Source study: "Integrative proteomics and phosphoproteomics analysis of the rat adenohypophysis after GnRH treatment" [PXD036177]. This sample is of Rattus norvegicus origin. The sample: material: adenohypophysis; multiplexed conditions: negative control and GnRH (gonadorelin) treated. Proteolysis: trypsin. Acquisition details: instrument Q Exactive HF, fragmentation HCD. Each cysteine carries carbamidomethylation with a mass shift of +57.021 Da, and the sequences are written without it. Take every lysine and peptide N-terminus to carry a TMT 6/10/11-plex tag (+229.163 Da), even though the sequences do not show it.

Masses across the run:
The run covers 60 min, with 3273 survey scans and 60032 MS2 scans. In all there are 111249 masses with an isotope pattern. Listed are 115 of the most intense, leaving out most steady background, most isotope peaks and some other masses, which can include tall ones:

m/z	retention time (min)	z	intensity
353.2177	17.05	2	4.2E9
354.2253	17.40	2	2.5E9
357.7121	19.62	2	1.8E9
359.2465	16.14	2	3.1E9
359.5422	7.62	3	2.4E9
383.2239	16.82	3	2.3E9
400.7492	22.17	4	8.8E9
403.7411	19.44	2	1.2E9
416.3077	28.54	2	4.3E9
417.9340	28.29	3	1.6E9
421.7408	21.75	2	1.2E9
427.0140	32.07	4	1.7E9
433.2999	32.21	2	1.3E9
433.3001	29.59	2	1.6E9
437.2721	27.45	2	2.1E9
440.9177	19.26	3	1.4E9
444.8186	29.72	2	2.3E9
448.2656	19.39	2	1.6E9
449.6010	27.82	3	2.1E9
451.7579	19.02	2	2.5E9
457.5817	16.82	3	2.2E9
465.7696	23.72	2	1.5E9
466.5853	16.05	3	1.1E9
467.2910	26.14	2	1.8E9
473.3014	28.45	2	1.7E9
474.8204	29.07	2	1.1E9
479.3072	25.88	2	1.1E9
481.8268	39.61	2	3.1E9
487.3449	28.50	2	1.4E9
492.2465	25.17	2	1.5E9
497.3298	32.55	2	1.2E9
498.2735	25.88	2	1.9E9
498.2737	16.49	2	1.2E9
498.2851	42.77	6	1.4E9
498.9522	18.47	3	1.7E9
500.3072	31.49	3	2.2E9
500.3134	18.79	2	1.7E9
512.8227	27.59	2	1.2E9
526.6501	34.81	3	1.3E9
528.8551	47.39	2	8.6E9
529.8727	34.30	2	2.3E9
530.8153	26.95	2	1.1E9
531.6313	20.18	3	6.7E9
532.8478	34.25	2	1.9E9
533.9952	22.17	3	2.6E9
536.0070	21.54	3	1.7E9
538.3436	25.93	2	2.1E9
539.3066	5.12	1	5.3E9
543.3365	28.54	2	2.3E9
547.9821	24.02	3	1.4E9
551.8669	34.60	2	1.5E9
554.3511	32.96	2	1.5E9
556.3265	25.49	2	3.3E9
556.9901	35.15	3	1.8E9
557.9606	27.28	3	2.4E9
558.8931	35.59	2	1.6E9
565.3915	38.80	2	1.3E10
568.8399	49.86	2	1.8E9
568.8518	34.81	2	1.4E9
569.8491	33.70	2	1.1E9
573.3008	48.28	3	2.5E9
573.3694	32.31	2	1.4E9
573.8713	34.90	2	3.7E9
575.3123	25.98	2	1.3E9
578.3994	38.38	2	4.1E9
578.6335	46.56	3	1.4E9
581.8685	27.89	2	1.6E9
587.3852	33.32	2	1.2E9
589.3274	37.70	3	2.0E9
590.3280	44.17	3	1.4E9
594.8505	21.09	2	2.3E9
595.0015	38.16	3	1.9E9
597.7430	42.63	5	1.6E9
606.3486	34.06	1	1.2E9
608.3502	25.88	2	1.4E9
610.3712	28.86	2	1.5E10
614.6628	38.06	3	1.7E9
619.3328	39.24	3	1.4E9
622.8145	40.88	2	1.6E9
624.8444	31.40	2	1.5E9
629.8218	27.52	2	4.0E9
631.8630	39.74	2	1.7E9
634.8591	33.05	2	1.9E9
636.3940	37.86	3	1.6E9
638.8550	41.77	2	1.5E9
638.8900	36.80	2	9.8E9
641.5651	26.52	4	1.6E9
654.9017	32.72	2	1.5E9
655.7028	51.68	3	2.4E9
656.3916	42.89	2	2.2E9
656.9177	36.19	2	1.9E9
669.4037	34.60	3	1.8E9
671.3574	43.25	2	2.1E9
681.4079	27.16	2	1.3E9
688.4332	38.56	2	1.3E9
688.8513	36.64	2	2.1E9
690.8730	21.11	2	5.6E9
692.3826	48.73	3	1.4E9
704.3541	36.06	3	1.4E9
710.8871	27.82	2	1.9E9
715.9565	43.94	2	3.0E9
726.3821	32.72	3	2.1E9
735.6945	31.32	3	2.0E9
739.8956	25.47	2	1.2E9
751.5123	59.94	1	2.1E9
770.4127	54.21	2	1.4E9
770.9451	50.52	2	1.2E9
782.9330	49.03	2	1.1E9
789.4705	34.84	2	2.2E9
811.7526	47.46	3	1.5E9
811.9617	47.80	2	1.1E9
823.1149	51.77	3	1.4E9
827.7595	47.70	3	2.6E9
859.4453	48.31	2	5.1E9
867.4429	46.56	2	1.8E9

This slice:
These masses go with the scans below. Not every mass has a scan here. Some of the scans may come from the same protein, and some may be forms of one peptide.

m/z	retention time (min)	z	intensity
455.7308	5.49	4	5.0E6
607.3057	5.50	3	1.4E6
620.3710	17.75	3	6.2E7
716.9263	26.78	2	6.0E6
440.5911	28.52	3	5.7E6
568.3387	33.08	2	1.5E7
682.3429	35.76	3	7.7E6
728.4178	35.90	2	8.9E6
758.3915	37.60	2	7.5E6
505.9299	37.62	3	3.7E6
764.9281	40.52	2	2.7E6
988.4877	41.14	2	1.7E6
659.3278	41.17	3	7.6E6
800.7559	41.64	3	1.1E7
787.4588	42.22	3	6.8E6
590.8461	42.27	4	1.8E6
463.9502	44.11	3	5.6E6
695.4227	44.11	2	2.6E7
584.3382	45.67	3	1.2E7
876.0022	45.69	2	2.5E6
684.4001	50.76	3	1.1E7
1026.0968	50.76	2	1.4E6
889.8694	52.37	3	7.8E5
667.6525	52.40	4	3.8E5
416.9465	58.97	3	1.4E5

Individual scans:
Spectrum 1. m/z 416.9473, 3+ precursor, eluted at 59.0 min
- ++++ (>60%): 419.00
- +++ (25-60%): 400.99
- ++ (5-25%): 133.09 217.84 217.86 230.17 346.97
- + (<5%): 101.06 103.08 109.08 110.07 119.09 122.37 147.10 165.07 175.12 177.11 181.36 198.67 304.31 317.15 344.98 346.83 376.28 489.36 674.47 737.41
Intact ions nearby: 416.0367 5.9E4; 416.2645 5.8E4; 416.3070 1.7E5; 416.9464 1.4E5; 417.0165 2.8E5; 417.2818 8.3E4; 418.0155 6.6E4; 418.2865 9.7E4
Peak identities: -
Leading candidate: none found

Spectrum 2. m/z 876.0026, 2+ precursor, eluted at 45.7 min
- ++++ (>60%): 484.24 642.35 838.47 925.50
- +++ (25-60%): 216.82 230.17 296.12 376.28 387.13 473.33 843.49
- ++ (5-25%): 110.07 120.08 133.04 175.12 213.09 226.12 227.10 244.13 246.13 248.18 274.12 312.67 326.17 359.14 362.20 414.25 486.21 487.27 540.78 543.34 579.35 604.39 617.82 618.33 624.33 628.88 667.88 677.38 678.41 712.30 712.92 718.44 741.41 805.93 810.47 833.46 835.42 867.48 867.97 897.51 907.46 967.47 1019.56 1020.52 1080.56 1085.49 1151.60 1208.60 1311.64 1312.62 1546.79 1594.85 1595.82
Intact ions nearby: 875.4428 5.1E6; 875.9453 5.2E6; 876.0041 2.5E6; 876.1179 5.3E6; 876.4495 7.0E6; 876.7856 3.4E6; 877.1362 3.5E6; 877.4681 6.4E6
Peak identities:
* 376.28 = y1
* 473.33 = y2
* 1019.56 = b7
* 867.48 = precursor-17(2+)
* 230.17 = tag ion
Leading candidate: NYIQSLAQMPK
ID confidence: very likely, 90%
Protein: Mitogen-activated protein kinase 14 (Mapk14, P70618)

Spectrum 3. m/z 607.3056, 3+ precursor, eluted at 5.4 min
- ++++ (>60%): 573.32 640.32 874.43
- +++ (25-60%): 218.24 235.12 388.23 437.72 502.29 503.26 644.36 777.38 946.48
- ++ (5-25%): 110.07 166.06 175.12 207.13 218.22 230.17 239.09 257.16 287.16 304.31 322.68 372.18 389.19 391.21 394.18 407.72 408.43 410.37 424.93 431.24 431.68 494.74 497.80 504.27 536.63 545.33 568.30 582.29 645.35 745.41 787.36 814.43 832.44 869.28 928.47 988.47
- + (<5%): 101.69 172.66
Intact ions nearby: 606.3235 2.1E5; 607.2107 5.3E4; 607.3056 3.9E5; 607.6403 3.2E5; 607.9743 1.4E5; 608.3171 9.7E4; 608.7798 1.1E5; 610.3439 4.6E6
Peak identities:
* 175.12 = y1
* 388.23 = y3
* 503.26 = y4
* 640.32 = y5
* 777.38 = y6
* 389.19 = y6(2+)
* 874.43 = y7
* 437.72 = y7(2+)
* 988.47 = y8
* 494.74 = y8(2+)
* 431.24 = b3
* 502.29 = b4
* 573.32 = b5
* 644.36 = b6
* 745.41 = b7
* 832.44 = b8
* 946.48 = b9
* 257.16 = y2-17
* 814.43 = b8-18
* 928.47 = b9-18
* 582.29 = b11-17(2+)
* 545.33 = a5
* 207.13 = internal-PH-28
* 235.12 = internal-PH
* 372.18 = internal-PHH
* 110.07 = Imm-H
* 230.17 = tag ion
Leading candidate: GGSAAATSNPHHDNVR
ID confidence: near certain, 99%
Protein: Mitochondrial fission factor (Mff, A0A0G2K2M2)

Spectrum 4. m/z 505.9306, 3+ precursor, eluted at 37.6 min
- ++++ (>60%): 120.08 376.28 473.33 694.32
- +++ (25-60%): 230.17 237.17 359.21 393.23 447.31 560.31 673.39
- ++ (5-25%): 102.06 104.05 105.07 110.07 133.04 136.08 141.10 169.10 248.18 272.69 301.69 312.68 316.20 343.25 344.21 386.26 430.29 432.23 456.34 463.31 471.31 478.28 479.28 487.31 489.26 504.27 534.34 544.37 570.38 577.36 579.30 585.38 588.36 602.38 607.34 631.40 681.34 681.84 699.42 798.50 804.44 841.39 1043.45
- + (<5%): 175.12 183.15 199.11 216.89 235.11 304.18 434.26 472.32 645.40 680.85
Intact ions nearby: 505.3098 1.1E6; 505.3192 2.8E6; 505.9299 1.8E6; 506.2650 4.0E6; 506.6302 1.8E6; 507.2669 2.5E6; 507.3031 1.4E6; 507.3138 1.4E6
Peak identities:
* 376.28 = y1
* 473.33 = y2
* 237.17 = y2(2+)
* 588.36 = y3
* 432.23 = b2
* 579.30 = b3
* 694.32 = b4
* 841.39 = b5
* 1043.45 = b7
* 804.44 = y5-18
* 235.11 = internal-FS
* 120.08 = Imm-F
* 230.17 = tag ion
Leading candidate: SDFDFSDPK
ID confidence: near certain, 99%
Protein: Vacuolar protein sorting 13 homolog A (Vps13a, A0A8I6A4A2)

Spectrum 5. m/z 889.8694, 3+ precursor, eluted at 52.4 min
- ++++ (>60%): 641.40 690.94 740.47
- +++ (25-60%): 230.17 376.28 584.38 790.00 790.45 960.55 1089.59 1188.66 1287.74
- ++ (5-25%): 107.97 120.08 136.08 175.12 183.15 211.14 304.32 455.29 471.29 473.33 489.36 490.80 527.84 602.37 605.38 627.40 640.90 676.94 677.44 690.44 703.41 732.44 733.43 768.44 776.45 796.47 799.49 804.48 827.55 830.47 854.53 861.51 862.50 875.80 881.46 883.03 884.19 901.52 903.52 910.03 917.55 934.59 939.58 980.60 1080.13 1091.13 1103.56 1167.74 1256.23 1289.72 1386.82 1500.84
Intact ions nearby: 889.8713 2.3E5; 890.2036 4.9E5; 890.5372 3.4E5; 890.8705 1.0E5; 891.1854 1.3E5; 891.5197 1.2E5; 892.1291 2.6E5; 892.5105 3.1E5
Peak identities:
* 175.12 = y1
* 602.37 = y5
* 703.41 = y6
* 790.45 = y7
* 903.52 = y8
* 960.55 = y9
* 1089.59 = y10
* 1188.66 = y11
* 1287.74 = y12
* 1386.82 = y13
* 1500.84 = y14
* 471.29 = b4(2+)
* 527.84 = b5(2+)
* 1167.74 = b6
* 584.38 = b6(2+)
* 641.40 = b7(2+)
* 690.94 = b8(2+)
* 740.47 = b9(2+)
* 790.00 = b10(2+)
* 854.53 = b11(2+)
* 883.03 = b12(2+)
* 939.58 = b13(2+)
* 884.19 = precursor-17(3+)
* 230.17 = tag ion
Leading candidate: QKPELLNVVVEGLSTSIVQR
ID confidence: near certain, 99%
Protein: Vacuolar protein sorting 13 homolog A (Vps13a, A0A8I6A4A2)

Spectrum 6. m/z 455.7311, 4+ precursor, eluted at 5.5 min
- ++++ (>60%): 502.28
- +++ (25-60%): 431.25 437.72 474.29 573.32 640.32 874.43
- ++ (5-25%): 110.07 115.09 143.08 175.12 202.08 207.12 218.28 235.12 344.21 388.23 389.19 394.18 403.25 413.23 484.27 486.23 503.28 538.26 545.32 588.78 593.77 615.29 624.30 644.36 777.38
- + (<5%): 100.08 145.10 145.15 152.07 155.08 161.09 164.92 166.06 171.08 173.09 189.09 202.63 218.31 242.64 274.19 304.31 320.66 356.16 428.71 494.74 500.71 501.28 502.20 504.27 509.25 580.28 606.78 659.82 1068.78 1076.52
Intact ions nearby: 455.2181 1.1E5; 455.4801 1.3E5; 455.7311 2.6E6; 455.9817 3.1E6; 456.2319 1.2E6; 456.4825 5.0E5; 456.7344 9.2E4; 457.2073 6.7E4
Same neutral mass as scan 3, in a different charge state and at about the same time. Recurring here: scan 3's y1, y3, y5, y6, y6(2+), y7, y7(2+) and y8(2+).
Peak identities:
* 175.12 = y1
* 274.19 = y2
* 388.23 = y3
* 640.32 = y5
* 320.66 = y5(2+)
* 777.38 = y6
* 389.19 = y6(2+)
* 874.43 = y7
* 437.72 = y7(2+)
* 494.74 = y8(2+)
* 538.26 = y9(2+)
* 588.78 = y10(2+)
* 624.30 = y11(2+)
* 659.82 = y12(2+)
* 344.21 = b2
* 431.25 = b3
* 502.28 = b4
* 573.32 = b5
* 644.36 = b6
* 486.23 = y4-17
* 428.71 = y7-18(2+)
* 615.29 = y11-18(2+)
* 413.23 = b3-18
* 484.27 = b4-18
* 403.25 = a3
* 474.29 = a4
* 545.32 = a5
* 115.09 = internal-AA-28
* 143.08 = internal-AA
* 145.10 = internal-AT-28
* 155.08 = internal-AT-18
* 161.09 = internal-TS-28
* 171.08 = internal-TS-18
* 173.09 = internal-AT
* 189.09 = internal-TS
* 202.08 = internal-SN
* 207.12 = internal-PH-28
* 235.12 = internal-PH
* 110.07 = Imm-H
Leading candidate: GGSAAATSNPHHDNVR
ID confidence: near certain, 99%
Protein: Mitochondrial fission factor (Mff, A0A0G2K2M2)

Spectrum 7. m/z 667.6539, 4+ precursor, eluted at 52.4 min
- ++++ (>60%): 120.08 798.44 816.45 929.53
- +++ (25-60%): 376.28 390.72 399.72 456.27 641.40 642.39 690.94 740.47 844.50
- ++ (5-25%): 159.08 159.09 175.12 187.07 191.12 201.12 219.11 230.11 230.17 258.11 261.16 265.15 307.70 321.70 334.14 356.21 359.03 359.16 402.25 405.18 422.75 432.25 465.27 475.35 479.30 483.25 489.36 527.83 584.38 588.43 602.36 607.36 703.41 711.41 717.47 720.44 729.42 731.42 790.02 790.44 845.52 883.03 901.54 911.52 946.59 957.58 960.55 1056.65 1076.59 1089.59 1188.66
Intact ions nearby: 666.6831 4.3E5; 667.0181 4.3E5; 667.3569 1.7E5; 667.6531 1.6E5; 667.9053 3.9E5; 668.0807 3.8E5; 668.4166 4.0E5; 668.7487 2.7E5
The same neutral mass as scan 5, at another charge and at about the same time. The peaks in common include scan 5's b12(2+), y1, y5, y6, y7, y9, y10 and y11.
Peak identities:
* 175.12 = y1
* 402.25 = y3
* 602.36 = y5
* 703.41 = y6
* 790.44 = y7
* 960.55 = y9
* 1089.59 = y10
* 1188.66 = y11
* 527.83 = b5(2+)
* 584.38 = b6(2+)
* 641.40 = b7(2+)
* 690.94 = b8(2+)
* 740.47 = b9(2+)
* 883.03 = b12(2+)
* 845.52 = b11-18(2+)
* 230.17 = tag ion
Leading candidate: QKPELLNVVVEGLSTSIVQR
ID confidence: near certain, 99%
Protein: Vacuolar protein sorting 13 homolog A (Vps13a, A0A8I6A4A2)

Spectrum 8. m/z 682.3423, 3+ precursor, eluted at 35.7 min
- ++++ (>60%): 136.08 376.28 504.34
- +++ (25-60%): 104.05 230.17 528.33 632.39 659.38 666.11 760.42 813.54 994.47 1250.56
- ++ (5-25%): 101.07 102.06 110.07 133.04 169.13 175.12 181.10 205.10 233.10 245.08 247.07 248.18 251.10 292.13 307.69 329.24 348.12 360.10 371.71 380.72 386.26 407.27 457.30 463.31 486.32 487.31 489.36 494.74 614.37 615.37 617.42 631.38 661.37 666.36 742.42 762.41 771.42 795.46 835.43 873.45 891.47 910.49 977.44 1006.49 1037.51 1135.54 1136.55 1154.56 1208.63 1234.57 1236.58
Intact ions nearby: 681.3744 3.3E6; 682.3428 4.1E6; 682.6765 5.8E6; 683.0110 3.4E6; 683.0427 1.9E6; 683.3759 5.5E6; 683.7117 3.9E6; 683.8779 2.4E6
Peak identities:
* 376.28 = y1
* 504.34 = y2
* 632.39 = y3
* 795.46 = y4
* 910.49 = y5
* 1154.56 = y7
* 386.26 = b2
* 457.30 = b3
* 528.33 = b4
* 659.38 = b5
* 760.42 = b6
* 891.47 = b7
* 1006.49 = b8
* 1135.54 = b9
* 1250.56 = b10
* 486.32 = y2-18
* 487.31 = y2-17
* 615.37 = y3-17
* 1136.55 = y7-18
* 742.42 = b6-18
* 873.45 = b7-18
* 631.38 = a5
* 205.10 = internal-MT-28
* 233.10 = internal-MT
* 245.08 = internal-DE
* 247.07 = internal-MD
* 292.13 = internal-YQ
* 348.12 = internal-TMD
* 360.10 = internal-DED
* 101.07 = Imm-Q
* 102.06 = Imm-E
* 104.05 = Imm-M
* 136.08 = Imm-Y
* 230.17 = tag ion
Leading candidate: GVAAMTMDEDYQQK
ID confidence: near certain, 99%
Protein: Vacuolar protein sorting 13 homolog A (Vps13a, A0A8I6A4A2)

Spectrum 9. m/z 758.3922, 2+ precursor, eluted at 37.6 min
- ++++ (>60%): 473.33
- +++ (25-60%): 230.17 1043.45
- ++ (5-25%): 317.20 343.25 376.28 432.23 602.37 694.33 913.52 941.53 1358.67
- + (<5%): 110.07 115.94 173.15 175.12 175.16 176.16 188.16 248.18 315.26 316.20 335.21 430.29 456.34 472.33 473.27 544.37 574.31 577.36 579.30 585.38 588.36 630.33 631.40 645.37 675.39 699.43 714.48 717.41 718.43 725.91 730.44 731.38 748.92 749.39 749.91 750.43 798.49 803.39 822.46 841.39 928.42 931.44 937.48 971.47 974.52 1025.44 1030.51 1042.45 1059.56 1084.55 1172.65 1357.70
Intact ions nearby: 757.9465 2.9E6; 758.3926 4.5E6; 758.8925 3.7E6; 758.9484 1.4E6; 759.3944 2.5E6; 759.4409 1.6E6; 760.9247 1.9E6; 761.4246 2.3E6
The same neutral mass as scan 4, at another charge and at about the same time. The peaks in common include scan 4's b2, b3, b4, b5, b7, y1, y2 and y3.
Peak identities:
* 376.28 = y1
* 473.33 = y2
* 588.36 = y3
* 675.39 = y4
* 822.46 = y5
* 937.48 = y6
* 1084.55 = y7
* 317.20 = b1
* 432.23 = b2
* 579.30 = b3
* 694.33 = b4
* 841.39 = b5
* 928.42 = b6
* 1043.45 = b7
* 1025.44 = b7-18
* 749.39 = precursor-18(2+)
* 230.17 = tag ion
Leading candidate: SDFDFSDPK
ID confidence: near certain, 99%
Protein: Vacuolar protein sorting 13 homolog A (Vps13a, A0A8I6A4A2)
Apparently also in the isolation window: LIENVDPEK (2+), giving b2 456.34, b3 585.38, y3 602.37, b5 798.49, b6 913.52

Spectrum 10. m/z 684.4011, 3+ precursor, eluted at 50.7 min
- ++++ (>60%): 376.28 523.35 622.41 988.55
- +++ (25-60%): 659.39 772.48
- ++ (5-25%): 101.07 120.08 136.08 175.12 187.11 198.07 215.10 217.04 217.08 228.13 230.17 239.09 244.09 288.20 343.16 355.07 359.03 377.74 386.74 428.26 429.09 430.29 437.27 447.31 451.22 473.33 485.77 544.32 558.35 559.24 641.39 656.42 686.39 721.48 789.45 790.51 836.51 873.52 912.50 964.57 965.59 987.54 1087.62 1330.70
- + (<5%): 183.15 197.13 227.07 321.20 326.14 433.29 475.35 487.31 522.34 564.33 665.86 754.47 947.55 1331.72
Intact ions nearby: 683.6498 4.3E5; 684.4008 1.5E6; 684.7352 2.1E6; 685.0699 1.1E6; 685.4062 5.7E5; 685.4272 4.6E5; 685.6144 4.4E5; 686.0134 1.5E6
Peak identities:
* 376.28 = y1
* 523.35 = y2
* 622.41 = y3
* 721.48 = y4
* 836.51 = y5
* 964.57 = y6
* 430.29 = b2
* 487.31 = b3
* 558.35 = b4
* 659.39 = b5
* 772.48 = b6
* 873.52 = b7
* 988.55 = b8
* 1087.62 = b9
* 1330.70 = b11
* 947.55 = y6-17
* 641.39 = b5-18
* 754.47 = b6-18
* 187.11 = internal-DV-28
* 215.10 = internal-DV
* 217.08 = internal-TD
* 228.13 = internal-VQ
* 244.09 = internal-QD
* 343.16 = internal-DVQ
* 101.07 = Imm-Q
* 120.08 = Imm-F
* 230.17 = tag ion
Leading candidate: SIGATLTDVQDVVFK
ID confidence: near certain, 99%
Protein: Vacuolar protein sorting 13 homolog A (Vps13a, A0A8I6A4A2)

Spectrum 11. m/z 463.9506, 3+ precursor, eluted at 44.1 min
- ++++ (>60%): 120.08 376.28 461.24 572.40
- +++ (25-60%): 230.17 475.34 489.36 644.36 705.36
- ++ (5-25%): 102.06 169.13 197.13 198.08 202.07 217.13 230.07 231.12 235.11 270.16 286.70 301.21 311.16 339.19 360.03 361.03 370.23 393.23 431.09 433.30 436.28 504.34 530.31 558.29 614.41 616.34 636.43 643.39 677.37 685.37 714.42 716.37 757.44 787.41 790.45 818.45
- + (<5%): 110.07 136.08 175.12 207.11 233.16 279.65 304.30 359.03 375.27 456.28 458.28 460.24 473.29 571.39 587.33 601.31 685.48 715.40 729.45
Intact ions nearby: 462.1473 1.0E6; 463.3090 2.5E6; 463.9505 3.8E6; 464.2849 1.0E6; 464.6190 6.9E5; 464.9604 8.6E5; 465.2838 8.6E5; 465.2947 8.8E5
Peak identities:
* 376.28 = y1
* 475.34 = y2
* 572.40 = y3
* 286.70 = y3(2+)
* 685.48 = y4
* 301.21 = b1
* 461.24 = b2
* 558.29 = b3
* 705.36 = b4
* 818.45 = b5
* 677.37 = a4
* 790.45 = a5
* 169.13 = internal-PV-28
* 197.13 = internal-PV
* 120.08 = Imm-F
* 230.17 = tag ion
Leading candidate: ACPFLPVK
ID confidence: near certain, 99%
Protein: Vacuolar protein sorting 13 homolog A (Vps13a, A0A8I6A4A2)

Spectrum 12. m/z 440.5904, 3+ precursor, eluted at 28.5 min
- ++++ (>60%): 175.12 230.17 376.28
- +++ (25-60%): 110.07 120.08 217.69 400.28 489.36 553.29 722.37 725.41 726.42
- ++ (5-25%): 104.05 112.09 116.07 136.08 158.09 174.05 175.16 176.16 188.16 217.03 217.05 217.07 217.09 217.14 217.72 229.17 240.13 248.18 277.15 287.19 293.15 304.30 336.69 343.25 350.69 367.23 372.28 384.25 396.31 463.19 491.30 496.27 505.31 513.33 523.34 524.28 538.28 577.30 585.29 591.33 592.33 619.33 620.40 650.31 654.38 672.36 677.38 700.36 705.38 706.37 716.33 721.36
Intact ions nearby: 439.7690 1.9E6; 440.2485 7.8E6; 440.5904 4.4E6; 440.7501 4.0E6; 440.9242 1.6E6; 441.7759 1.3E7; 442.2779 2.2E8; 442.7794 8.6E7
Peak identities:
* 376.28 = y1
* 489.36 = y2
* 620.40 = y3
* 367.23 = b1
* 496.27 = b2
* 553.29 = b3
* 277.15 = b3(2+)
* 700.36 = b4
* 350.69 = b4(2+)
* 104.05 = Imm-M
* 110.07 = Imm-H
* 120.08 = Imm-F
* 230.17 = tag ion
Leading candidate: HEGFMLK
ID confidence: near certain, 99%
Protein: Oxysterol-binding protein (Osbpl6, A6HMH4)

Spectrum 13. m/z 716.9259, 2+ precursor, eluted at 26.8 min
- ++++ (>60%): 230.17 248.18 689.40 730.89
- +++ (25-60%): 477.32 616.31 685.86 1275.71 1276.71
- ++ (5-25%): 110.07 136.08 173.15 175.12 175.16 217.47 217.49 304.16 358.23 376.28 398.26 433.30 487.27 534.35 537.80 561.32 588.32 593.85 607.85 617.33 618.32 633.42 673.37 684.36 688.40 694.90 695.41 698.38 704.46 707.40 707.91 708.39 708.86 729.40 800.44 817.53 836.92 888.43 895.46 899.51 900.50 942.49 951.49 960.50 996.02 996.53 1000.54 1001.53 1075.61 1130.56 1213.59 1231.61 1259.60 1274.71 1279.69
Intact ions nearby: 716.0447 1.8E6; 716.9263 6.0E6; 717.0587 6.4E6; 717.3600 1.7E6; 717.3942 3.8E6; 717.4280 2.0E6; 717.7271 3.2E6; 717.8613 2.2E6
Peak identities:
* 376.28 = y1
* 433.30 = y2
* 534.35 = y3
* 633.42 = y4
* 704.46 = y5
* 817.53 = y6
* 1075.61 = y8
* 358.23 = b1
* 487.27 = b2
* 616.31 = b3
* 729.40 = b4
* 800.44 = b5
* 899.51 = b6
* 588.32 = a3
* 230.17 = tag ion
Leading candidate: QEEIAVTGK
ID confidence: near certain, 99%
Protein: Deubiquitinating protein VCPIP1 (Vcpip1, Q8CF97)

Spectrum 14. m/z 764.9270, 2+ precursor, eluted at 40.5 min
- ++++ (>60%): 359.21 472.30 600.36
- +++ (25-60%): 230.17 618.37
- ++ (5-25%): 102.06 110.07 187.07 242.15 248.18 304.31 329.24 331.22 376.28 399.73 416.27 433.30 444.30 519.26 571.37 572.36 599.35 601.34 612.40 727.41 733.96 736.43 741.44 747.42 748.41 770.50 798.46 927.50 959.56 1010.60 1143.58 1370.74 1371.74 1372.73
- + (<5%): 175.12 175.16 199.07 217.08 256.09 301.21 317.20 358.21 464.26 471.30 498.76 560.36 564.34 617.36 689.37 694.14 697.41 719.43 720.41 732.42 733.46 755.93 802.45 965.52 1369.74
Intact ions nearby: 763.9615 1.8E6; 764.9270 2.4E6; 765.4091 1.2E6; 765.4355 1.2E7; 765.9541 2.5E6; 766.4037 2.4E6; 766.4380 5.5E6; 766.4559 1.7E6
Peak identities:
* 376.28 = y1
* 433.30 = y2
* 564.34 = y3
* 727.41 = y4
* 1010.60 = y7
* 317.20 = b1
* 519.26 = b3
* 689.37 = b5
* 802.45 = b6
* 965.52 = b7
* 416.27 = y2-17
* 755.93 = precursor-18(2+)
* 230.17 = tag ion
Leading candidate: SSDGILYMGK
ID confidence: very likely, 90%
Protein: Serine/threonine-protein kinase/endoribonuclease IRE1 (Ern1, A0A0G2K2H4)

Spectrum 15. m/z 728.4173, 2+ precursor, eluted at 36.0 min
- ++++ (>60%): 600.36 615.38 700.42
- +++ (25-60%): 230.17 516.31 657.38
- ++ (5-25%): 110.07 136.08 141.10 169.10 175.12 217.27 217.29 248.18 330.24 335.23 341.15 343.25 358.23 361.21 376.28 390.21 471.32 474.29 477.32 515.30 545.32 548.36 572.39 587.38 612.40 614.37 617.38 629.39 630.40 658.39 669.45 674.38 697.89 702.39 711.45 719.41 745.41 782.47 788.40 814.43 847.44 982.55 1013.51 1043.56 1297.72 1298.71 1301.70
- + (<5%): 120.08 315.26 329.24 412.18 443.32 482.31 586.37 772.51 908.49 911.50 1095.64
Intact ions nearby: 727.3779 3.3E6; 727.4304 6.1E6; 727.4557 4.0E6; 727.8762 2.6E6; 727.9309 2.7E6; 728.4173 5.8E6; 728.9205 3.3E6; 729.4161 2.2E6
Peak identities:
* 376.28 = y1
* 477.32 = y2
* 548.36 = y3
* 782.47 = y5
* 911.50 = y6
* 982.55 = y7
* 1095.64 = y8
* 361.21 = b1
* 474.29 = b2
* 545.32 = b3
* 674.38 = b4
* 745.41 = b5
* 908.49 = b6
* 719.41 = precursor-18(2+)
* 136.08 = Imm-Y
* 230.17 = tag ion
Leading candidate: MIAEAYATK
ID confidence: very likely, 90%
Protein: Tetratricopeptide repeat protein 7B (Ttc7b, A0A8I6A7F1)

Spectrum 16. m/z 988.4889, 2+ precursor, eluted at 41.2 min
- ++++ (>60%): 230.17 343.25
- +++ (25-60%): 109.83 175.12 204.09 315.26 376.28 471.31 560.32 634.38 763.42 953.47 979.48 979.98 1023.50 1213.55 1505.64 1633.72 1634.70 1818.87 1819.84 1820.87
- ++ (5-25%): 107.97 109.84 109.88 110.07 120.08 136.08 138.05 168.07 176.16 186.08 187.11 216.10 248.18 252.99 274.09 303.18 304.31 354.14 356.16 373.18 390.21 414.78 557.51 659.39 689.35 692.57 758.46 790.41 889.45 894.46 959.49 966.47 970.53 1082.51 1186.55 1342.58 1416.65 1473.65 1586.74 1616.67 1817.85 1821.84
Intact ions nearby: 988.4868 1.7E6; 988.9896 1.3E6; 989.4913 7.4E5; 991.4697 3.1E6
Peak identities:
* 175.12 = y1
* 303.18 = y2
* 390.21 = y3
* 560.32 = y5
* 689.35 = y6
* 790.41 = y7
* 953.47 = y8
* 1082.51 = y9
* 1213.55 = y10
* 1342.58 = y11
* 1505.64 = y12
* 1633.72 = y13
* 343.25 = b1
* 471.31 = b2
* 634.38 = b3
* 763.42 = b4
* 894.46 = b5
* 1023.50 = b6
* 1186.55 = b7
* 1416.65 = b9
* 1473.65 = b10
* 1586.74 = b11
* 373.18 = y3-17
* 1616.67 = y13-17
* 315.26 = a1
* 979.48 = precursor-18(2+)
* 979.98 = precursor-17(2+)
* 216.10 = internal-SQ
* 136.08 = Imm-Y
* 230.17 = tag ion
Leading candidate: IQYEMEYTEGISQR
ID confidence: near certain, 99%
Protein: Mitochondrial fission factor (Mff, A0A0G2K2M2)

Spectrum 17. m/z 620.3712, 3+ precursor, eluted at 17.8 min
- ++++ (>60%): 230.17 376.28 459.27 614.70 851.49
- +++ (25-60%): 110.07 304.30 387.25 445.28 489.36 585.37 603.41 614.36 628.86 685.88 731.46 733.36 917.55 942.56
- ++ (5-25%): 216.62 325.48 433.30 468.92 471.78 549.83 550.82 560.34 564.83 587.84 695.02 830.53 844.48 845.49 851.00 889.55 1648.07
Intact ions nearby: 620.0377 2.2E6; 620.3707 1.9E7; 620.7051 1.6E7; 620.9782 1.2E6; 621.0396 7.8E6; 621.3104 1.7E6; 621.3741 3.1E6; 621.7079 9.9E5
Peak identities:
* 376.28 = y1
* 489.36 = y2
* 603.41 = y3
* 731.46 = y5
* 942.56 = y8
* 471.78 = y8(2+)
* 550.82 = y10(2+)
* 917.55 = b5
* 459.27 = b5(2+)
* 564.83 = b8(2+)
* 628.86 = b10(2+)
* 685.88 = b11(2+)
* 889.55 = a5
* 614.36 = precursor-18(3+)
* 614.70 = precursor-17(3+)
* 230.17 = tag ion
Leading candidate: GDKTGPGGGANLK
ID confidence: likely, 65%
Lower-ranked matches: GDKTPGGGGANLK - long shot, 10%; anything else - long shot, 25%

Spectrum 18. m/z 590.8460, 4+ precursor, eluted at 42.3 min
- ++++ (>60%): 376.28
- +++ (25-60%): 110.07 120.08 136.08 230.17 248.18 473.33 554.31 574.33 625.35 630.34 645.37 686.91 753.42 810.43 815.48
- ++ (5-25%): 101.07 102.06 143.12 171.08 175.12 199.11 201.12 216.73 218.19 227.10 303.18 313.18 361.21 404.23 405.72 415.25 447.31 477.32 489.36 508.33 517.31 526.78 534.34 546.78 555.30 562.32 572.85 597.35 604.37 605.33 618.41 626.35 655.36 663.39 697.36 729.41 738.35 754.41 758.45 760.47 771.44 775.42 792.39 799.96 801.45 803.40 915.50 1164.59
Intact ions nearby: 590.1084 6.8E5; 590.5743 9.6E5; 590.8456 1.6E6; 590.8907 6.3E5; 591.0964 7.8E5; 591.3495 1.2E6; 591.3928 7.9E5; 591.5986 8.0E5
Peak identities:
* 376.28 = y1
* 477.32 = y2
* 534.34 = y3
* 663.39 = y4
* 508.33 = b5(2+)
* 572.85 = b6(2+)
* 686.91 = b8(2+)
* 799.96 = b10(2+)
* 645.37 = y4-18
* 102.06 = Imm-E
* 230.17 = tag ion
Leading candidate: TKDLVELDPEVEGTK
ID confidence: near certain, 99%
Protein: Golgi phosphoprotein 3-like (Golph3l, Q66H74)

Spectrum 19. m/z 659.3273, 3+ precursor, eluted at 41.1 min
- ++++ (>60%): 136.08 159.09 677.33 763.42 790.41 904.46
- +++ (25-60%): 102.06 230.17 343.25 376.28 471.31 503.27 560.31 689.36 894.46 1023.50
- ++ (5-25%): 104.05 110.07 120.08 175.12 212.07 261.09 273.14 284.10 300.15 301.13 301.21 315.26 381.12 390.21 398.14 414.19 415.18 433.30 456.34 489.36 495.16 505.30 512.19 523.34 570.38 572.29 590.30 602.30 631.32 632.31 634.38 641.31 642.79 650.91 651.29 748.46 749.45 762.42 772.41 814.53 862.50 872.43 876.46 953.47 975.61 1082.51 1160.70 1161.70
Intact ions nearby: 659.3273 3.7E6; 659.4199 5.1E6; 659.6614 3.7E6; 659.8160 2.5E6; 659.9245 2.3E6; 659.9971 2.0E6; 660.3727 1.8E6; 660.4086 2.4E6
The same neutral mass as scan 16, at another charge and at about the same time. Shared peaks include that scan's b6, y1, y3, y5, y6, y7, y8 and y9.
Peak identities:
* 175.12 = y1
* 390.21 = y3
* 560.31 = y5
* 689.36 = y6
* 790.41 = y7
* 953.47 = y8
* 1082.51 = y9
* 343.25 = b1
* 471.31 = b2
* 634.38 = b3
* 763.42 = b4
* 894.46 = b5
* 1023.50 = b6
* 876.46 = b5-18
* 315.26 = a1
* 102.06 = Imm-E
* 104.05 = Imm-M
* 136.08 = Imm-Y
* 230.17 = tag ion
Leading candidate: IQYEMEYTEGISQR
ID confidence: near certain, 99%
Protein: Mitochondrial fission factor (Mff, A0A0G2K2M2)

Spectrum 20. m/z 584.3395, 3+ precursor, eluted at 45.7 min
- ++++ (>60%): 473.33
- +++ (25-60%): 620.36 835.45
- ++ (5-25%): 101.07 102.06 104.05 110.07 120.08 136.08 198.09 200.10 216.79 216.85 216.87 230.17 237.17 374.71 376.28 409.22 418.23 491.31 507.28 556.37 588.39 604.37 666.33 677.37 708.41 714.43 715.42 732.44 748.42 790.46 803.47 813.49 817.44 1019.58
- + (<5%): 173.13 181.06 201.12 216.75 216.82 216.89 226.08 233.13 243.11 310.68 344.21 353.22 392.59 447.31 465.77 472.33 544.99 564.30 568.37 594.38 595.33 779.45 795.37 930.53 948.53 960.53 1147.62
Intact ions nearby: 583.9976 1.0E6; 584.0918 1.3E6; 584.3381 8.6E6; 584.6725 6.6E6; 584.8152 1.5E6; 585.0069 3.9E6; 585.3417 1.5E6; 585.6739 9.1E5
Same neutral mass as scan 2, in a different charge state and at about the same time. Shared peaks include that scan's b7, y1 and y2.
Peak identities:
* 376.28 = y1
* 473.33 = y2
* 237.17 = y2(2+)
* 604.37 = y3
* 732.44 = y4
* 803.47 = y5
* 344.21 = b1
* 507.28 = b2
* 620.36 = b3
* 748.42 = b4
* 835.45 = b5
* 948.53 = b6
* 1019.58 = b7
* 1147.62 = b8
* 817.44 = b5-18
* 930.53 = b6-18
* 173.13 = internal-SL-28
* 200.10 = internal-AQ
* 201.12 = internal-SL
* 101.07 = Imm-Q
* 104.05 = Imm-M
* 136.08 = Imm-Y
* 230.17 = tag ion
Leading candidate: NYIQSLAQMPK
ID confidence: near certain, 99%
Protein: Mitogen-activated protein kinase 14 (Mapk14, P70618)

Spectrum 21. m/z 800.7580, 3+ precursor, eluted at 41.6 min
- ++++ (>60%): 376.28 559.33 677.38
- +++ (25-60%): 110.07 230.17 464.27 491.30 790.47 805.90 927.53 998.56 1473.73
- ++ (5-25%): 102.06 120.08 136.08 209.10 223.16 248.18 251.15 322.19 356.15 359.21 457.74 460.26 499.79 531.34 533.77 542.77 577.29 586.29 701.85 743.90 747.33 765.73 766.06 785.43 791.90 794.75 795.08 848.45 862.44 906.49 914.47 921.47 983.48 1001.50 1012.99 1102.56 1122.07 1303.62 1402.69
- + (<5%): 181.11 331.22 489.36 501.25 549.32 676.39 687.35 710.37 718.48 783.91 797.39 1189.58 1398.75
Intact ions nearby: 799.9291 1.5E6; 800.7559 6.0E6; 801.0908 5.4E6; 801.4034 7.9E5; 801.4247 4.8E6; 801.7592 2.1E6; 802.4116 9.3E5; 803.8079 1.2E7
Peak identities:
* 376.28 = y1
* 491.30 = y2
* 677.38 = y3
* 790.47 = y4
* 927.53 = y5
* 464.27 = y5(2+)
* 998.56 = y6
* 499.79 = y6(2+)
* 549.32 = y7(2+)
* 743.90 = y11(2+)
* 921.47 = y14(2+)
* 359.21 = b1
* 460.26 = b2
* 559.33 = b3
* 785.43 = b5
* 914.47 = b6
* 1001.50 = b7
* 1102.56 = b8
* 1189.58 = b9
* 1303.62 = b10
* 1402.69 = b11
* 1473.73 = b12
* 805.90 = b13(2+)
* 862.44 = b14(2+)
* 1012.99 = b16(2+)
* 983.48 = b7-18
* 797.39 = b13-17(2+)
* 331.22 = a1
* 531.34 = a3
* 794.75 = precursor-18(3+)
* 795.08 = precursor-17(3+)
* 181.11 = internal-AH-28
* 209.10 = internal-AH
* 223.16 = internal-HL-28
* 251.15 = internal-HL
* 322.19 = internal-AHL
* 356.15 = internal-PEE
* 102.06 = Imm-E
* 110.07 = Imm-H
* 230.17 = tag ion
Leading candidate: ETVPEESTSNVAHLWDK
ID confidence: near certain, 99%
Protein: Vacuolar protein sorting 13 homolog A (Vps13a, A0A8I6A4A2)

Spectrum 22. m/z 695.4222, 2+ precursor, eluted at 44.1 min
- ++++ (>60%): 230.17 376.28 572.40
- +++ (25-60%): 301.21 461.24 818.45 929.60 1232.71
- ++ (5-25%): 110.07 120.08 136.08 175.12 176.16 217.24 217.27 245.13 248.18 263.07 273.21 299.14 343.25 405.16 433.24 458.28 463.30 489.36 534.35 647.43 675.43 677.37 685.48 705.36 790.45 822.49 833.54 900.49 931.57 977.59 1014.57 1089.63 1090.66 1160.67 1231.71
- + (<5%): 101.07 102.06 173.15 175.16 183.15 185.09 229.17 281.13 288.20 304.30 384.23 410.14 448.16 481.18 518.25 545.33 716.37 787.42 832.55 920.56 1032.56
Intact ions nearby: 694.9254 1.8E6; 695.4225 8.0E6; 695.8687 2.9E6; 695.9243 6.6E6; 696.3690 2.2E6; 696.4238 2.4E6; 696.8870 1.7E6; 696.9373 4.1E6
Same neutral mass as scan 11, at another charge and at about the same time. Shared peaks include that scan's b1, b2, b4, b5, y1, y3 and y4.
Peak identities:
* 376.28 = y1
* 572.40 = y3
* 685.48 = y4
* 832.55 = y5
* 929.60 = y6
* 1089.63 = y7
* 545.33 = y7(2+)
* 301.21 = b1
* 461.24 = b2
* 705.36 = b4
* 818.45 = b5
* 1014.57 = b7
* 273.21 = a1
* 433.24 = a2
* 677.37 = a4
* 790.45 = a5
* 245.13 = internal-PF
* 405.16 = internal-CPF
* 120.08 = Imm-F
* 230.17 = tag ion
Leading candidate: ACPFLPVK
ID confidence: near certain, 99%
Protein: Vacuolar protein sorting 13 homolog A (Vps13a, A0A8I6A4A2)

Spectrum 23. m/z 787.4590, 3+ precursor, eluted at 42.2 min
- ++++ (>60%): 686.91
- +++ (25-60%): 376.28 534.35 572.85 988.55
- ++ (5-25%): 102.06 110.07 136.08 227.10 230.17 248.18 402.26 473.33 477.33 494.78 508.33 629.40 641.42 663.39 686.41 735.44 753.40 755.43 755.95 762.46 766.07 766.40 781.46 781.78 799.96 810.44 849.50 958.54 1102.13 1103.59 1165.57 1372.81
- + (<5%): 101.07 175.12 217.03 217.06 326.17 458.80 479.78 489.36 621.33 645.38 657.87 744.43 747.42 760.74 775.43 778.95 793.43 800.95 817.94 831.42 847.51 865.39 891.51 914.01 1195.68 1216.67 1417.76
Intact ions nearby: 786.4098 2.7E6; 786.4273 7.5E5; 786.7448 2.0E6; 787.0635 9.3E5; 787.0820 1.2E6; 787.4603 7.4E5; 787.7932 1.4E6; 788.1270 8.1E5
Same neutral mass as scan 18, at another charge and at about the same time. The peaks in common include that scan's b5(2+), b6(2+), b8(2+), b10(2+), y1, y2, y3 and y4.
Peak identities:
* 376.28 = y1
* 477.33 = y2
* 534.35 = y3
* 663.39 = y4
* 762.46 = y5
* 988.55 = y7
* 494.78 = y7(2+)
* 1103.59 = y8
* 1216.67 = y9
* 402.26 = b3(2+)
* 458.80 = b4(2+)
* 508.33 = b5(2+)
* 572.85 = b6(2+)
* 629.40 = b7(2+)
* 1372.81 = b8
* 686.91 = b8(2+)
* 735.44 = b9(2+)
* 799.96 = b10(2+)
* 849.50 = b11(2+)
* 914.01 = b12(2+)
* 645.38 = y4-18
* 781.46 = precursor-18(3+)
* 781.78 = precursor-17(3+)
* 227.10 = internal-PE
* 326.17 = internal-LDP
* 102.06 = Imm-E
* 230.17 = tag ion
Leading candidate: TKDLVELDPEVEGTK
ID confidence: near certain, 99%
Protein: Golgi phosphoprotein 3-like (Golph3l, Q66H74)

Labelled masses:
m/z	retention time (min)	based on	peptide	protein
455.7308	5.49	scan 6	GGSAAATSNPHHDNVR	Mff
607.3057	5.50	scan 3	GGSAAATSNPHHDNVR	Mff
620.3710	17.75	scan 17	GDKTGPGGGANLK (uncertain)	-
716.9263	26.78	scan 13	QEEIAVTGK	Vcpip1
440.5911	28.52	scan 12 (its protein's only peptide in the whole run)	HEGFMLK	Osbpl6 (rests on one peptide)
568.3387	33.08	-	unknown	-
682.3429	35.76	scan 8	GVAAMTMDEDYQQK	Vps13a
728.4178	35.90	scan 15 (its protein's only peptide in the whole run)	MIAEAYATK	Ttc7b (rests on one peptide)
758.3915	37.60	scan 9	SDFDFSDPK	Vps13a
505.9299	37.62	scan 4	SDFDFSDPK	Vps13a
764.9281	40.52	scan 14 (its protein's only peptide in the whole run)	SSDGILYMGK	Ern1 (rests on one peptide)
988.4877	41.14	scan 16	IQYEMEYTEGISQR	Mff
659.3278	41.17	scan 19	IQYEMEYTEGISQR	Mff
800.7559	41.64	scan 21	ETVPEESTSNVAHLWDK	Vps13a
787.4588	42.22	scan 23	TKDLVELDPEVEGTK	Golph3l
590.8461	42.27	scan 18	TKDLVELDPEVEGTK	Golph3l
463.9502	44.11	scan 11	ACPFLPVK	Vps13a
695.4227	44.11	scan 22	ACPFLPVK	Vps13a
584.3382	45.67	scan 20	NYIQSLAQMPK	Mapk14
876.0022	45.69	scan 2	NYIQSLAQMPK	Mapk14
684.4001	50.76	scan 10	SIGATLTDVQDVVFK	Vps13a
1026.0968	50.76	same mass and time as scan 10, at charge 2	SIGATLTDVQDVVFK	Vps13a
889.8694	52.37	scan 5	QKPELLNVVVEGLSTSIVQR	Vps13a
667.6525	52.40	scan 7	QKPELLNVVVEGLSTSIVQR	Vps13a
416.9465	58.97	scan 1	unknown	-

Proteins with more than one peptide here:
- Scans 3, 6, 16 and 19: 2 peptides of Mitochondrial fission factor (Mff, A0A0G2K2M2). These scans cover residues 33-46 and 267-282 of its 353 residues.
- Scans 4, 5, 7, 8, 9, 10, 11, 21 and 22: 6 peptides of Vacuolar protein sorting 13 homolog A (Vps13a, A0A8I6A4A2). These scans cover residues 268-276, 505-524, 1600-1607, 1666-1682, 2803-2817 and 2924-2937 of its 3167 residues.